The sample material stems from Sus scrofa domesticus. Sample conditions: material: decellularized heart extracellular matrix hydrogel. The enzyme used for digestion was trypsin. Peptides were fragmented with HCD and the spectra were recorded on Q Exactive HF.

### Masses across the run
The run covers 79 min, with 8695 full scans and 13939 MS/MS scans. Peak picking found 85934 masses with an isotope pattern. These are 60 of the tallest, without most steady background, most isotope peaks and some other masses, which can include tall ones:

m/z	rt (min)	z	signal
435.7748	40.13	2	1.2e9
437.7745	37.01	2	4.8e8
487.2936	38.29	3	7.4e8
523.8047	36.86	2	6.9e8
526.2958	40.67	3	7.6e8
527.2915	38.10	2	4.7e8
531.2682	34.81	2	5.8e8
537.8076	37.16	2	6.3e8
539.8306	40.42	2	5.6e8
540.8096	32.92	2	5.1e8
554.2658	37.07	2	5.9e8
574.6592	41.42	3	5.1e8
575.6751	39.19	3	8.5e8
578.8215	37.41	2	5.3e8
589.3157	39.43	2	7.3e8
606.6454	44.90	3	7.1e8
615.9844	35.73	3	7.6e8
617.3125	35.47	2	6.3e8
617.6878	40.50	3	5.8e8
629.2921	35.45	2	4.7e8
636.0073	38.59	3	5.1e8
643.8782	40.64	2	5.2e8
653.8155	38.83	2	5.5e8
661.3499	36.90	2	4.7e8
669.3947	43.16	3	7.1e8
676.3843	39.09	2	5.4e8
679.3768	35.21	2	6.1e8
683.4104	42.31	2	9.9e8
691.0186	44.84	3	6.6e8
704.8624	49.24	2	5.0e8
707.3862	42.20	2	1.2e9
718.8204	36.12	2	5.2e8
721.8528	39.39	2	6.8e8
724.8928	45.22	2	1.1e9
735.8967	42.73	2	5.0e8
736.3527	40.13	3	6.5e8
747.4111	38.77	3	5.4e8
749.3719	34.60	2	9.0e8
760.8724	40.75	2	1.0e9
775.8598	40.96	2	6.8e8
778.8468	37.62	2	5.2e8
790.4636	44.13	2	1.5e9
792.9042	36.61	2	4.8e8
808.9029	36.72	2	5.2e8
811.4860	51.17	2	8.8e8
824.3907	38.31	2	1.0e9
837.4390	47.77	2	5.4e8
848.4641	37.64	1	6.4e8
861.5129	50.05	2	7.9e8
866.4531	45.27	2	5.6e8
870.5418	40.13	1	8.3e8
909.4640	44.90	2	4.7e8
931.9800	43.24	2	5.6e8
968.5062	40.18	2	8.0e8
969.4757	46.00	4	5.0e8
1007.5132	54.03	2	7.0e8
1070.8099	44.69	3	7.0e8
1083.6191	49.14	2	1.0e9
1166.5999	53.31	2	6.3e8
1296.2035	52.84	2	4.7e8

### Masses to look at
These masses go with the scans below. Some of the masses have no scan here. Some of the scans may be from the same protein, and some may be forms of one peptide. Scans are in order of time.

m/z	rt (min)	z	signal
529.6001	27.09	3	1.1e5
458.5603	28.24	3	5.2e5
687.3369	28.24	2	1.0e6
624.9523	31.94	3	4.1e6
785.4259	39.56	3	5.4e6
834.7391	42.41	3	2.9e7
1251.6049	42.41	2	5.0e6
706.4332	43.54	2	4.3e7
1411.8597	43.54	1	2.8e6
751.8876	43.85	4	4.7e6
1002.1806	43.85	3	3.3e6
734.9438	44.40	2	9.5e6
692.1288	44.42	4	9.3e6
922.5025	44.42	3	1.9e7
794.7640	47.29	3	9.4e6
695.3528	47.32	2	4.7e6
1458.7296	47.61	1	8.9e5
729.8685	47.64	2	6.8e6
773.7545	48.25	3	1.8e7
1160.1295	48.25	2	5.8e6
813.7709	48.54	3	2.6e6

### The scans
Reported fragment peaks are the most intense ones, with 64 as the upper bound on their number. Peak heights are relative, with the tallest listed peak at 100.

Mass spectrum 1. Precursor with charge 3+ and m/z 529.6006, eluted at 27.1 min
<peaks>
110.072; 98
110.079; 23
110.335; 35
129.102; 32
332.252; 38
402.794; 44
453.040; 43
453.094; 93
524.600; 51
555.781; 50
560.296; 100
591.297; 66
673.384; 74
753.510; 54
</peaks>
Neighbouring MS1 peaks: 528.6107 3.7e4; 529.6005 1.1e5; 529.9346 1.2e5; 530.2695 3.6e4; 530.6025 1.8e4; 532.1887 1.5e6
Peptide call: unidentified

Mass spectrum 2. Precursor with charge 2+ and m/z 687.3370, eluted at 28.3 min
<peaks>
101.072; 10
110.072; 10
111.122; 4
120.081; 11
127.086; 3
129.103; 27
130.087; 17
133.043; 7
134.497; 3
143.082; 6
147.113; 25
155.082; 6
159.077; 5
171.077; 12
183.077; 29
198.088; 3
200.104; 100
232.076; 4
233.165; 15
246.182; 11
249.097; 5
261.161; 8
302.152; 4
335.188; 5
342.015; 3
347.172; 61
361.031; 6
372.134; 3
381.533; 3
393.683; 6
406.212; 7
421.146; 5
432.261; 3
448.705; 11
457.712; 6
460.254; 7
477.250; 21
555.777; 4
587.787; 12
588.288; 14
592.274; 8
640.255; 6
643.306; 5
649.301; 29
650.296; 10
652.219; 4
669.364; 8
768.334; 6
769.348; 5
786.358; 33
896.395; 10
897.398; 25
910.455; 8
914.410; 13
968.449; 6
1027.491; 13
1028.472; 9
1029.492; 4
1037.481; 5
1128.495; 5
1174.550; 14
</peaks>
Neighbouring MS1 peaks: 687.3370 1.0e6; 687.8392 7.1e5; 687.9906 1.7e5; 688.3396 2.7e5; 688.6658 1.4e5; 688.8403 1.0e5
Peptide call: AQFIQHGDAC(+57.02)VK
Chance of being right: 0.99
Other contenders: n/a
Fragment assignments:
ion	m/z
y1	147.11
y2	246.18
y3	406.21
y4	477.25
y5	592.27
y6	649.30
y7	786.36
y7(2+)	393.68
y8	914.41
y8(2+)	457.71
y9	1027.49
y10(2+)	587.79
b2	200.10
b3	347.17
b4	460.25
b10	1128.50
y1-H2O	129.10
y1-NH3	130.09
y8-NH3	897.40
y8-H2O(2+)	448.71
y11-NH3(2+)	643.31
b2-NH3	183.08
a4	432.26
int. AC(+57.02)	232.08
int. FI-CO	233.17
int. FI	261.16
Imm-Q	101.07
Imm-H	110.07
Imm-F	120.08
Imm-C(cam)	133.04
y10(2+) isotope	588.29

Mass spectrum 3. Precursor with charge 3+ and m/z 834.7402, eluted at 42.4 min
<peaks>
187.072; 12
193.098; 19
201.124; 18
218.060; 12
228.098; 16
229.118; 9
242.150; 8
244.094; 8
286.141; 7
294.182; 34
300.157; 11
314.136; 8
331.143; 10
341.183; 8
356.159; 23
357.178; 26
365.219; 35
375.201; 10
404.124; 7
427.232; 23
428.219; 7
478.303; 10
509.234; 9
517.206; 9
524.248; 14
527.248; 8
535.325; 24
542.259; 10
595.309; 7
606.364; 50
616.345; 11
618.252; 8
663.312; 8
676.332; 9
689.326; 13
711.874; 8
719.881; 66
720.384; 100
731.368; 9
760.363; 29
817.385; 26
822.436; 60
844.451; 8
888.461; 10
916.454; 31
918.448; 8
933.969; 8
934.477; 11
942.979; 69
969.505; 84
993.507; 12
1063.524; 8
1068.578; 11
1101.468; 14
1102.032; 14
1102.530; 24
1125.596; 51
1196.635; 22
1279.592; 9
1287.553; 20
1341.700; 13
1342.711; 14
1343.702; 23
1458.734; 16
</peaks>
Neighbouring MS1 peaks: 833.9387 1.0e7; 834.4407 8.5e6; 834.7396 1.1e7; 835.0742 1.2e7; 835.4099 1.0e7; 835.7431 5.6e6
Peptide call: ADIGC(+57.02)TPGSGKDFAGVFTDAGLAFK
Chance of being right: 0.99
Other contenders: n/a
Fragment assignments:
ion	m/z
y2	294.18
y3	365.22
y4	478.30
y5	535.33
y6	606.36
y8	822.44
y9	969.51
y10	1068.58
y11	1125.60
y12	1196.64
y13	1343.70
y14	1458.73
y19(2+)	942.98
y20(2+)	993.51
y22(2+)	1102.03
b2	187.07
b3	300.16
b4	357.18
b5	517.21
b6	618.25
y19-H2O(2+)	933.97
int. GC(+57.02)	218.06
int. AGL	242.15
int. DAG	244.09
int. DIG	286.14
int. IGC(+57.02)	331.14
int. PGSGK	427.23
int. PGSGKD	542.26
y19-H2O(2+) isotope	934.48
y22(2+) isotope	1102.53
Looks chimeric with: DLPPDTALLDLQNNK, 2+, precursor 833.94. Ions: b2 229.12, y3 375.20, y5 616.35, y6 731.37, y7 844.45, y12 1341.70

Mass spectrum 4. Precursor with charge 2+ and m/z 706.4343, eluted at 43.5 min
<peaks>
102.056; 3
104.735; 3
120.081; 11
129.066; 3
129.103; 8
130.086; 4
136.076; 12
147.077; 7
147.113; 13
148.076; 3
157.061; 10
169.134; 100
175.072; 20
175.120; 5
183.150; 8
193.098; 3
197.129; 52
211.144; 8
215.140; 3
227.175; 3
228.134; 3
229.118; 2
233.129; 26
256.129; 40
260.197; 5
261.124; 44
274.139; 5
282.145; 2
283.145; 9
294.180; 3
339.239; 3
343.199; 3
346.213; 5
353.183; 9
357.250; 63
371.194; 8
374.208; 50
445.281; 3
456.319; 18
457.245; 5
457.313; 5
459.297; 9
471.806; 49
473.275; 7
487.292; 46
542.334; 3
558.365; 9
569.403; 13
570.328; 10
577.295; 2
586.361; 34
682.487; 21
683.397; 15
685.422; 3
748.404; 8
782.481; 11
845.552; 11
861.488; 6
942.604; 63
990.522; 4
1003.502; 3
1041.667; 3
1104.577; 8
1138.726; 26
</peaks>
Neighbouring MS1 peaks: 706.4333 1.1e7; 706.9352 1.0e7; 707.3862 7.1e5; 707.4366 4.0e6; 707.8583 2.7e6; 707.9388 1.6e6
Peptide call: SSVPVPYIIVPLK
Chance of being right: 0.99
Other contenders: n/a
Fragment assignments:
ion	m/z
y1	147.11
y2	260.20
y3	357.25
y4	456.32
y5	569.40
y6	682.49
y7	845.55
y8	942.60
y8(2+)	471.81
y9	1041.67
y10	1138.73
b2	175.07
b3	274.14
b4	371.19
y1-H2O	129.10
y1-NH3	130.09
y3-H2O	339.24
b2-H2O	157.06
b3-H2O	256.13
b4-H2O	353.18
a2	147.08
a4	343.20
int. VP-CO	169.13
int. PL-CO	183.15
int. VP	197.13
int. PL	211.14
int. II	227.18
int. PY-CO	233.13
int. PY	261.12
int. PVP	294.18
int. PYI	374.21
int. PVPY	457.25
int. VPYI	473.28
int. PYII	487.29
int. PVPYI	570.33
int. PYIIV	586.36
Imm-Y	136.08

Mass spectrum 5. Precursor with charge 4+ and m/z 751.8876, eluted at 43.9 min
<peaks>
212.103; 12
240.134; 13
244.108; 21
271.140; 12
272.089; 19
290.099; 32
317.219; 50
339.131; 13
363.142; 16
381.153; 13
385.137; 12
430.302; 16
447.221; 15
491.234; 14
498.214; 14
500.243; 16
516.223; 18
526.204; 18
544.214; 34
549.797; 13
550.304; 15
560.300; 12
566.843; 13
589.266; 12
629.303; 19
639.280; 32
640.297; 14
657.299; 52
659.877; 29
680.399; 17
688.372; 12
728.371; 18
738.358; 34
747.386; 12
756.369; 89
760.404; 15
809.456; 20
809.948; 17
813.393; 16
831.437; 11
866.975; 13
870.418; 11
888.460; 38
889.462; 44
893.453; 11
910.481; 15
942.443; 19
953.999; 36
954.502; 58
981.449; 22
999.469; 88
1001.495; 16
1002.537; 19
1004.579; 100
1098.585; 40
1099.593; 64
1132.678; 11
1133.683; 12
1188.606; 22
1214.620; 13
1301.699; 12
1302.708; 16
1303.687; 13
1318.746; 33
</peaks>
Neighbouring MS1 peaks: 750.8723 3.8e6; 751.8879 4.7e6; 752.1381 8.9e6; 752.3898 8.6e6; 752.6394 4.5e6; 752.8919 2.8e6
Peptide call: EGGHYLVWGVSSDLWGEKPNISYIIGK
Chance of being right: 0.99
Other contenders: n/a
Fragment assignments:
ion	m/z
y3	317.22
y4	430.30
y6	680.40
y9	1004.58
y10	1132.68
y10(2+)	566.84
y12	1318.75
y12(2+)	659.88
y14(2+)	809.46
y15(2+)	866.98
y16(2+)	910.48
y17(2+)	954.00
y19(3+)	688.37
b4	381.15
b5	544.21
b6	657.30
b7	756.37
b8	942.44
b9	999.47
b9(2+)	500.24
y12-NH3	1301.70
y23-H2O(2+)	1303.69
b4-H2O	363.14
b5-H2O	526.20
b6-H2O	639.28
b7-H2O	738.36
b9-H2O	981.45
b9-H2O(2+)	491.23
a5	516.22
a6	629.30
a7	728.37
precursor-H2O(4+)	747.39
int. PN	212.10
int. WG	244.11
int. SSD-H2O	272.09
int. SSD	290.10
y17(2+) isotope	954.50
y10 isotope	1133.68
y12-NH3 isotope	1302.71

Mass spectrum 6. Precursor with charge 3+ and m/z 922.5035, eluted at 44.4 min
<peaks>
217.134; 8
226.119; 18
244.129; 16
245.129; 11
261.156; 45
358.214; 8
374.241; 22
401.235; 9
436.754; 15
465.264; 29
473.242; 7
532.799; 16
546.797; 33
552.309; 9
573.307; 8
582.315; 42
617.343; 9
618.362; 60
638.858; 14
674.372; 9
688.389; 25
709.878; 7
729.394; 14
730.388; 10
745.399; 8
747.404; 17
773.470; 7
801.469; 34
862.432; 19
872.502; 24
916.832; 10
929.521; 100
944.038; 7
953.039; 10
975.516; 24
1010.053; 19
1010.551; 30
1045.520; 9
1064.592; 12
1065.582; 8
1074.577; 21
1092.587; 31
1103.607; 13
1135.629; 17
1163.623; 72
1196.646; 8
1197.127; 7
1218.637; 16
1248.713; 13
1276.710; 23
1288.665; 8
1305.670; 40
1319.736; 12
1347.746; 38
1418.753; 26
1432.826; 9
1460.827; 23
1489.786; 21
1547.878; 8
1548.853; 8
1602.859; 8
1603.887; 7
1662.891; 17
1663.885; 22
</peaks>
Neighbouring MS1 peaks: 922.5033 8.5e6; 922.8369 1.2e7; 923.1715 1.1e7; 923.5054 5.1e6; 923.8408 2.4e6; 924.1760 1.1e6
Peptide call: RPYTVAIAGYALALSDKLDEPFLNK
Chance of being right: 0.99
Other contenders: n/a
Fragment assignments:
ion	m/z
y2	261.16
y3	374.24
y5	618.36
y6	747.40
y7	862.43
y8	975.52
y9	1103.61
y9(2+)	552.31
y10	1218.64
y11	1305.67
y12	1418.75
y12(2+)	709.88
y13	1489.79
y13(2+)	745.40
b5	617.34
b7	801.47
b7(2+)	401.24
b8	872.50
b8(2+)	436.75
b9	929.52
b9(2+)	465.26
b10	1092.59
b10(2+)	546.80
b11	1163.62
b11(2+)	582.32
b12	1276.71
b12(2+)	638.86
b13	1347.75
b13(2+)	674.37
b14	1460.83
b16	1662.89
b19(2+)	1010.05
b20(2+)	1074.58
y2-NH3	244.13
y6-H2O	729.39
b11-H2O(2+)	573.31
a7	773.47
a10	1064.59
a11	1135.63
a12	1248.71
a14	1432.83
precursor-NH3(3+)	916.83
int. PF-CO	217.13
int. PF	245.13
int. PFL	358.21
b19(2+) isotope	1010.55
b16 isotope	1663.89

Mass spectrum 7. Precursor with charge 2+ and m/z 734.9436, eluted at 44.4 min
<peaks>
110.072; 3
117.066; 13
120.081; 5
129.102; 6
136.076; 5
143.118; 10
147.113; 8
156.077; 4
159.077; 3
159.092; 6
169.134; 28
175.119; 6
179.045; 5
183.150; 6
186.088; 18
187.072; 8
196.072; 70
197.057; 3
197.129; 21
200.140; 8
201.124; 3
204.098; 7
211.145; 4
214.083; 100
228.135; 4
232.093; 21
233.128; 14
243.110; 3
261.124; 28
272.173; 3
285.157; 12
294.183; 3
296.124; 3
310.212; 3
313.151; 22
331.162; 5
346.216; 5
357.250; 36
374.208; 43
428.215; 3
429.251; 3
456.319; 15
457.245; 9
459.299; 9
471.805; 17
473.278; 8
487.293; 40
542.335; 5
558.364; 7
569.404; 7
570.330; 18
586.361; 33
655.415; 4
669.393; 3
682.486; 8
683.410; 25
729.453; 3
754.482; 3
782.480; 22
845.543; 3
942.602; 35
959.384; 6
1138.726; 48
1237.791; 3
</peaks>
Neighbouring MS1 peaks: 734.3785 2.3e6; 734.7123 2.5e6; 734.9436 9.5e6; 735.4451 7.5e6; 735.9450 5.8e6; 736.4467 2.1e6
Compared with scan 4, the neutral mass is about 57.02 Da heavier. Recurring here: that scan's y3, y4, y5, y6, y7, y8, y8(2+) and y10. Moved by the same mass: scan 4's b2 to 232.09, b3 to 331.16, b4 to 428.22.
Peptide call: (+57.02)-SSVPVPYIIVPLK
Chance of being right: 0.70
Other contenders: n/a
Fragment assignments:
ion	m/z
y1	147.11
y3	357.25
y4	456.32
y5	569.40
y6	682.49
y7	845.54
y8	942.60
y8(2+)	471.81
y10	1138.73
y11	1237.79
b2	232.09
b3	331.16
b4	428.22
y1-H2O	129.10
b2-H2O	214.08
b3-H2O	313.15
a1	117.07
a2	204.10
int. PVP	294.18
int. IVP	310.21
int. PYI	374.21
int. PVPY	457.25
int. VPYI	473.28
int. PYII	487.29
int. PVPYI	570.33
int. PYIIV	586.36
int. PVPYII	683.41
Imm-Y	136.08

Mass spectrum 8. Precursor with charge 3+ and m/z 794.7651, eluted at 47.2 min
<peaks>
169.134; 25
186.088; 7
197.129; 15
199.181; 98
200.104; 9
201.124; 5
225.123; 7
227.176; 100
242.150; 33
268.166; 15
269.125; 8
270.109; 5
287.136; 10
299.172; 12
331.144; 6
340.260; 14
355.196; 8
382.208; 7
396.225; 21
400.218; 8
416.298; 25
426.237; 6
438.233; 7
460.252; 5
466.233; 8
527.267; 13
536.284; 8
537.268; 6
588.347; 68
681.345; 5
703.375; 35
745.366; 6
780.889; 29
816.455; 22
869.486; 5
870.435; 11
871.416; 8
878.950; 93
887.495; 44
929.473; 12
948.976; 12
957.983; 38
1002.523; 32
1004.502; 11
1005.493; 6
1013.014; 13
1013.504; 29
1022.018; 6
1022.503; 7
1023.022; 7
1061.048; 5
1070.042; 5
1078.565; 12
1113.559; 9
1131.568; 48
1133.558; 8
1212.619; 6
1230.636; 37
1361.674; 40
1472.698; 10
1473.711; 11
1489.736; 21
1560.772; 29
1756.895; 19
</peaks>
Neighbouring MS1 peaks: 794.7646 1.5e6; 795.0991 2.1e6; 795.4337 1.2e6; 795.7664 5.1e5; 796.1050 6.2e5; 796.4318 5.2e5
Peptide call: ILLQGTPVAQMVEDAIDGDRLK
Chance of being right: 0.99
Other contenders: n/a
Fragment assignments:
ion	m/z
y3	416.30
y5	588.35
y6	703.38
y7	816.46
y8	887.50
y9	1002.52
y10	1131.57
y11	1230.64
y12	1361.67
y12(2+)	681.35
y13	1489.74
y13(2+)	745.37
y14	1560.77
y14(2+)	780.89
y16	1756.90
y16(2+)	878.95
y17(2+)	929.47
y18(2+)	957.98
y19(2+)	1022.02
y20(2+)	1078.57
b2	227.18
b3	340.26
y7-NH3(2+)	400.22
y8-H2O	869.49
y10-H2O	1113.56
y11-H2O	1212.62
y13-NH3	1472.70
y16-NH3(2+)	870.44
y18-H2O(2+)	948.98
y19-H2O(2+)	1013.01
y19-NH3(2+)	1013.50
y20-NH3(2+)	1070.04
a2	199.18
int. PV-CO	169.13
int. QG	186.09
int. PV	197.13
int. AQ	200.10
int. LQ	242.15
int. PVA	268.17
int. QGT-H2O	269.13
int. QGT	287.14
int. LQG	299.17
int. AQM	331.14
int. GTPV	355.20
int. PVAQ	396.23
int. PVAQM	527.27
y13-NH3 isotope	1473.71

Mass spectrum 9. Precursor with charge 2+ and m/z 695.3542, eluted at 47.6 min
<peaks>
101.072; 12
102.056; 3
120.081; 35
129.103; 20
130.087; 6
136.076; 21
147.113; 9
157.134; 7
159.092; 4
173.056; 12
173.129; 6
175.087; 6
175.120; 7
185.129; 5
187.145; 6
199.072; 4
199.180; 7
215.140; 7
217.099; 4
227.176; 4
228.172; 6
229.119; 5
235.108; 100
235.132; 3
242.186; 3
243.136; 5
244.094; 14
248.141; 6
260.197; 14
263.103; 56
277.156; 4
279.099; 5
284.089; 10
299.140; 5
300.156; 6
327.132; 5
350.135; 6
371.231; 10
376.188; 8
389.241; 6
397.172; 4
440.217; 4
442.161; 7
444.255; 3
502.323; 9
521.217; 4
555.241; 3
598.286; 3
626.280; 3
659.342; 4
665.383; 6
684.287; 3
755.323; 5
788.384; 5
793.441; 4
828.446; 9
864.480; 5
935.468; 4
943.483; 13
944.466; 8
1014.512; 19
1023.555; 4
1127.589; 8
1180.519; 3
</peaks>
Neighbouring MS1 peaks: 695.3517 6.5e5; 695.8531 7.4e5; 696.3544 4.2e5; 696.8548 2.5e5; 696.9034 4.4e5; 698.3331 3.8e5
Peptide call: DFLADYYLELK
Chance of being right: 0.99
Other contenders: n/a
Fragment assignments:
ion	m/z
y1	147.11
y2	260.20
y3	389.24
y4	502.32
y5	665.38
y6	828.45
y7	943.48
y8	1014.51
y9	1127.59
b2	263.10
b3	376.19
y1-H2O	129.10
y1-NH3	130.09
y2-H2O	242.19
y3-H2O	371.23
a2	235.11
int. LA-CO	157.13
int. LA	185.13
int. LE-CO	215.14
int. LE	243.14
int. YL	277.16
int. DY	279.10
int. YY-CO	299.14
int. LAD	300.16
int. YY	327.13
int. ADY	350.14
int. YYL	440.22
int. DYY	442.16
int. DYYL	555.24
Imm-E	102.06
Imm-F	120.08
Imm-Y	136.08

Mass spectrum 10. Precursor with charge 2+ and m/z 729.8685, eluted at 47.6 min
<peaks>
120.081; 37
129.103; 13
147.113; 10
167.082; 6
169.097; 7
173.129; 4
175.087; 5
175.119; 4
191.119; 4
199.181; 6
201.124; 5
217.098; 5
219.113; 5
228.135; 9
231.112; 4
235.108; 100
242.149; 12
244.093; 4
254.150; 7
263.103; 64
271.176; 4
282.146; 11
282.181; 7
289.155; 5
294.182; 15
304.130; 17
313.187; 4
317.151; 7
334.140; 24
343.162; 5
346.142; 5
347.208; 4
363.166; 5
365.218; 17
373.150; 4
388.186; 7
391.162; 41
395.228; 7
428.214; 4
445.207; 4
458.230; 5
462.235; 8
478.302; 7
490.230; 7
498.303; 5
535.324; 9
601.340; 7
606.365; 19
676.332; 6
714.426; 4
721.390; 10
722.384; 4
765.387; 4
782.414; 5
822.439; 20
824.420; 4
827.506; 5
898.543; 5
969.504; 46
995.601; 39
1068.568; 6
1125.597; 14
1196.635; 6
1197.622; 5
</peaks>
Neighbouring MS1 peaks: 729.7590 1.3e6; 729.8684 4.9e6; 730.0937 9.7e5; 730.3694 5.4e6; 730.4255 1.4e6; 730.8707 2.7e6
Against scan 3, this peptide measures about 1043.48 Da lighter. Recurring here: that scan's y4, y5, y6, y8, y9, y10, y11 and y12.
Peptide call: DFAGVFTDAGLAFK
Chance of being right: 0.99
Other contenders: n/a
Fragment assignments:
ion	m/z
y1	147.11
y2	294.18
y3	365.22
y4	478.30
y5	535.32
y6	606.37
y7	721.39
y8	822.44
y9	969.50
y10	1068.57
y11	1125.60
y12	1196.64
b2	263.10
b3	334.14
b4	391.16
b5	490.23
y1-H2O	129.10
y3-H2O	347.21
b4-H2O	373.15
a2	235.11
a4	363.17
a5	462.24
int. FA-CO	191.12
int. FA	219.11
int. AGV	228.14
int. AGL	242.15
int. DAG	244.09
int. AGLA	313.19
Imm-F	120.08

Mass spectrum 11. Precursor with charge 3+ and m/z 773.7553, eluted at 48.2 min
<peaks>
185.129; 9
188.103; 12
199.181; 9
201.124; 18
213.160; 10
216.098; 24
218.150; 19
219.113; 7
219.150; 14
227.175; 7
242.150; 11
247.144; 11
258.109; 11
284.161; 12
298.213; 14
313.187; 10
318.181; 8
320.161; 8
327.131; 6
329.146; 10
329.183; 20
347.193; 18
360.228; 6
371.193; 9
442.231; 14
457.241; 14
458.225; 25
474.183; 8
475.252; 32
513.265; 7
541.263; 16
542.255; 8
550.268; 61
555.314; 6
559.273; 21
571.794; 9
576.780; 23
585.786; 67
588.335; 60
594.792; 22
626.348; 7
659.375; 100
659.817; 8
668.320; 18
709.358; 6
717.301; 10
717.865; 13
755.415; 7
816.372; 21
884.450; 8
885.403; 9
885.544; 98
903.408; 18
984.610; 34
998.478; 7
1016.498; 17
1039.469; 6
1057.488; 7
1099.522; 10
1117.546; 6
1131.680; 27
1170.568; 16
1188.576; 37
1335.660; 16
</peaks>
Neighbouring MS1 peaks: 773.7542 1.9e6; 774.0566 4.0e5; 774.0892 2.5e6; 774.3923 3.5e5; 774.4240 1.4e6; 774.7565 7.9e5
Peptide call: NTEEKDVSLTAFVLIALQEAK
Chance of being right: 0.99
Other contenders: n/a
Fragment assignments:
ion	m/z
y2	218.15
y3	347.19
y4	475.25
y5	588.34
y6	659.38
y8	885.54
y9	984.61
y10	1131.68
b2	216.10
b4	474.18
b6	717.30
b7	816.37
b8	903.41
b9	1016.50
b10	1117.55
b10(2+)	559.27
b11	1188.58
b11(2+)	594.79
b12	1335.66
b12(2+)	668.32
b13(2+)	717.87
y2-NH3	201.12
y3-H2O	329.18
y4-H2O	457.24
y4-NH3	458.23
b3-H2O	327.13
b8-H2O	885.40
b9-H2O	998.48
b10-H2O	1099.52
b10-H2O(2+)	550.27
b11-H2O	1170.57
b11-H2O(2+)	585.79
b12-NH3(2+)	659.82
a2	188.10
int. IA	185.13
int. LI-CO	199.18
int. VL	213.16
int. AF	219.11
int. FV-CO	219.15
int. LI	227.18
int. LQ	242.15
int. FV	247.14
int. QE	258.11
int. LIA	298.21
int. ALQ	313.19
int. AFV	318.18
int. TAF	320.16
int. QEA	329.15
int. FVL	360.23
int. LQE	371.19
int. ALQE	442.23

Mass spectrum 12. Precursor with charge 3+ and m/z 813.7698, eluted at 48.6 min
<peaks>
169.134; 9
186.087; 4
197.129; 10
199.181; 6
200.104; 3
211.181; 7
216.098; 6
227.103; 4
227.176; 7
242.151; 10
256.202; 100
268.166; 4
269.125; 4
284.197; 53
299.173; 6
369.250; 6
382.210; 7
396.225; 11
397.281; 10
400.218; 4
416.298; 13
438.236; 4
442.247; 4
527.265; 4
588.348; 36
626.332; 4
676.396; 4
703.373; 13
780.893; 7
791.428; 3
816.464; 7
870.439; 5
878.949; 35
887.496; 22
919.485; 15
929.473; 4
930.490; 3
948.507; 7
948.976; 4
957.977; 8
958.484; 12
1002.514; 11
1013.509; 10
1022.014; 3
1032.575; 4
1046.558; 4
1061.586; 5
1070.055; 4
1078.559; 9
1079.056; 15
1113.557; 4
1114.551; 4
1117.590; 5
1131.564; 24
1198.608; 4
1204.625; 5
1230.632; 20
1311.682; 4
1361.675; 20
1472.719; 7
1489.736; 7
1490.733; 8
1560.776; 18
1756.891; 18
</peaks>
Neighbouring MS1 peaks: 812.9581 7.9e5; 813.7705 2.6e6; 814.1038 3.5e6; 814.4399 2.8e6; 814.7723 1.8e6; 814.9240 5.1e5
Compared with scan 8, the neutral mass is about 57.01 Da heavier. Shared peaks include that scan's y14, y14(2+), y16, y16(2+), y17(2+), y18(2+), y19(2+) and y20(2+). Moved by the same mass: scan 8's b2 to 284.20, b3 to 397.28.
Peptide call: (+57.02)-ILLQGTPVAQMVEDAIDGDRLK
Chance of being right: 0.65
Other contenders: n/a
Fragment assignments:
ion	m/z
y3	416.30
y5	588.35
y6	703.37
y7	816.46
y8	887.50
y9	1002.51
y10	1131.56
y11	1230.63
y12	1361.68
y13	1489.74
y14	1560.78
y14(2+)	780.89
y16	1756.89
y16(2+)	878.95
y17(2+)	929.47
y18(2+)	957.98
y19(2+)	1022.01
y20(2+)	1078.56
b2	284.20
b3	397.28
y7-NH3(2+)	400.22
y10-H2O	1113.56
y13-NH3	1472.72
y16-NH3(2+)	870.44
y18-H2O(2+)	948.98
y19-NH3(2+)	1013.51
a2	256.20
int. PV-CO	169.13
int. QG	186.09
int. PV	197.13
int. LL-CO	199.18
int. AQ	200.10
int. LL	227.18
int. LQ	242.15
int. PVA	268.17
int. LQG	299.17
int. PVAQ	396.23
int. PVAQM	527.27
int. PVAQMV	626.33
y18(2+) isotope	958.48
y20(2+) isotope	1079.06
y10-H2O isotope	1114.55
y13 isotope	1490.73

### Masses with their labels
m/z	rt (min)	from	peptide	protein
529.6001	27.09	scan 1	unlabelled	-
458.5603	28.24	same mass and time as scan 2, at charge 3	AQFIQHGDAC(+57.02)VK	C3
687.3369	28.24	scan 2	AQFIQHGDAC(+57.02)VK	C3
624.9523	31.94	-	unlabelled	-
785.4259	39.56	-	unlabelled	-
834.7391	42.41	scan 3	ADIGC(+57.02)TPGSGKDFAGVFTDAGLAFK	C3
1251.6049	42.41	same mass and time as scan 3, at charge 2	ADIGC(+57.02)TPGSGKDFAGVFTDAGLAFK	C3
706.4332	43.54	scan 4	SSVPVPYIIVPLK	C3
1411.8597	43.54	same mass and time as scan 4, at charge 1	SSVPVPYIIVPLK	C3
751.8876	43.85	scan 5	EGGHYLVWGVSSDLWGEKPNISYIIGK	C3
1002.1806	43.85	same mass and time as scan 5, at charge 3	EGGHYLVWGVSSDLWGEKPNISYIIGK	C3
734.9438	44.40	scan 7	(+57.02)-SSVPVPYIIVPLK (uncertain)	C3, if the peptide is right
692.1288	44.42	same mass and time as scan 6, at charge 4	RPYTVAIAGYALALSDKLDEPFLNK	C3
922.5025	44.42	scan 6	RPYTVAIAGYALALSDKLDEPFLNK	C3
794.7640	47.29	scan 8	ILLQGTPVAQMVEDAIDGDRLK	C3
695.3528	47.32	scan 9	DFLADYYLELK	C3
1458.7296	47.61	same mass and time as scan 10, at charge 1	DFAGVFTDAGLAFK	C3
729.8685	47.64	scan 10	DFAGVFTDAGLAFK	C3
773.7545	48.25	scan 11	NTEEKDVSLTAFVLIALQEAK	C3
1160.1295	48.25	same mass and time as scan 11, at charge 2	NTEEKDVSLTAFVLIALQEAK	C3
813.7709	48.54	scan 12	(+57.02)-ILLQGTPVAQMVEDAIDGDRLK (uncertain)	C3, if the peptide is right

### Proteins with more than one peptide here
- Scans 2, 3, 4, 5, 6, 8, 9, 10 and 11: 9 peptides of Complement C3 (C3, P01025). These scans cover residues 621-645, 709-720, 890-902, 978-999, 1133-1153, 1172-1207 and 1596-1622 of its 1661 residues. Scans 7 and 12 may belong here too.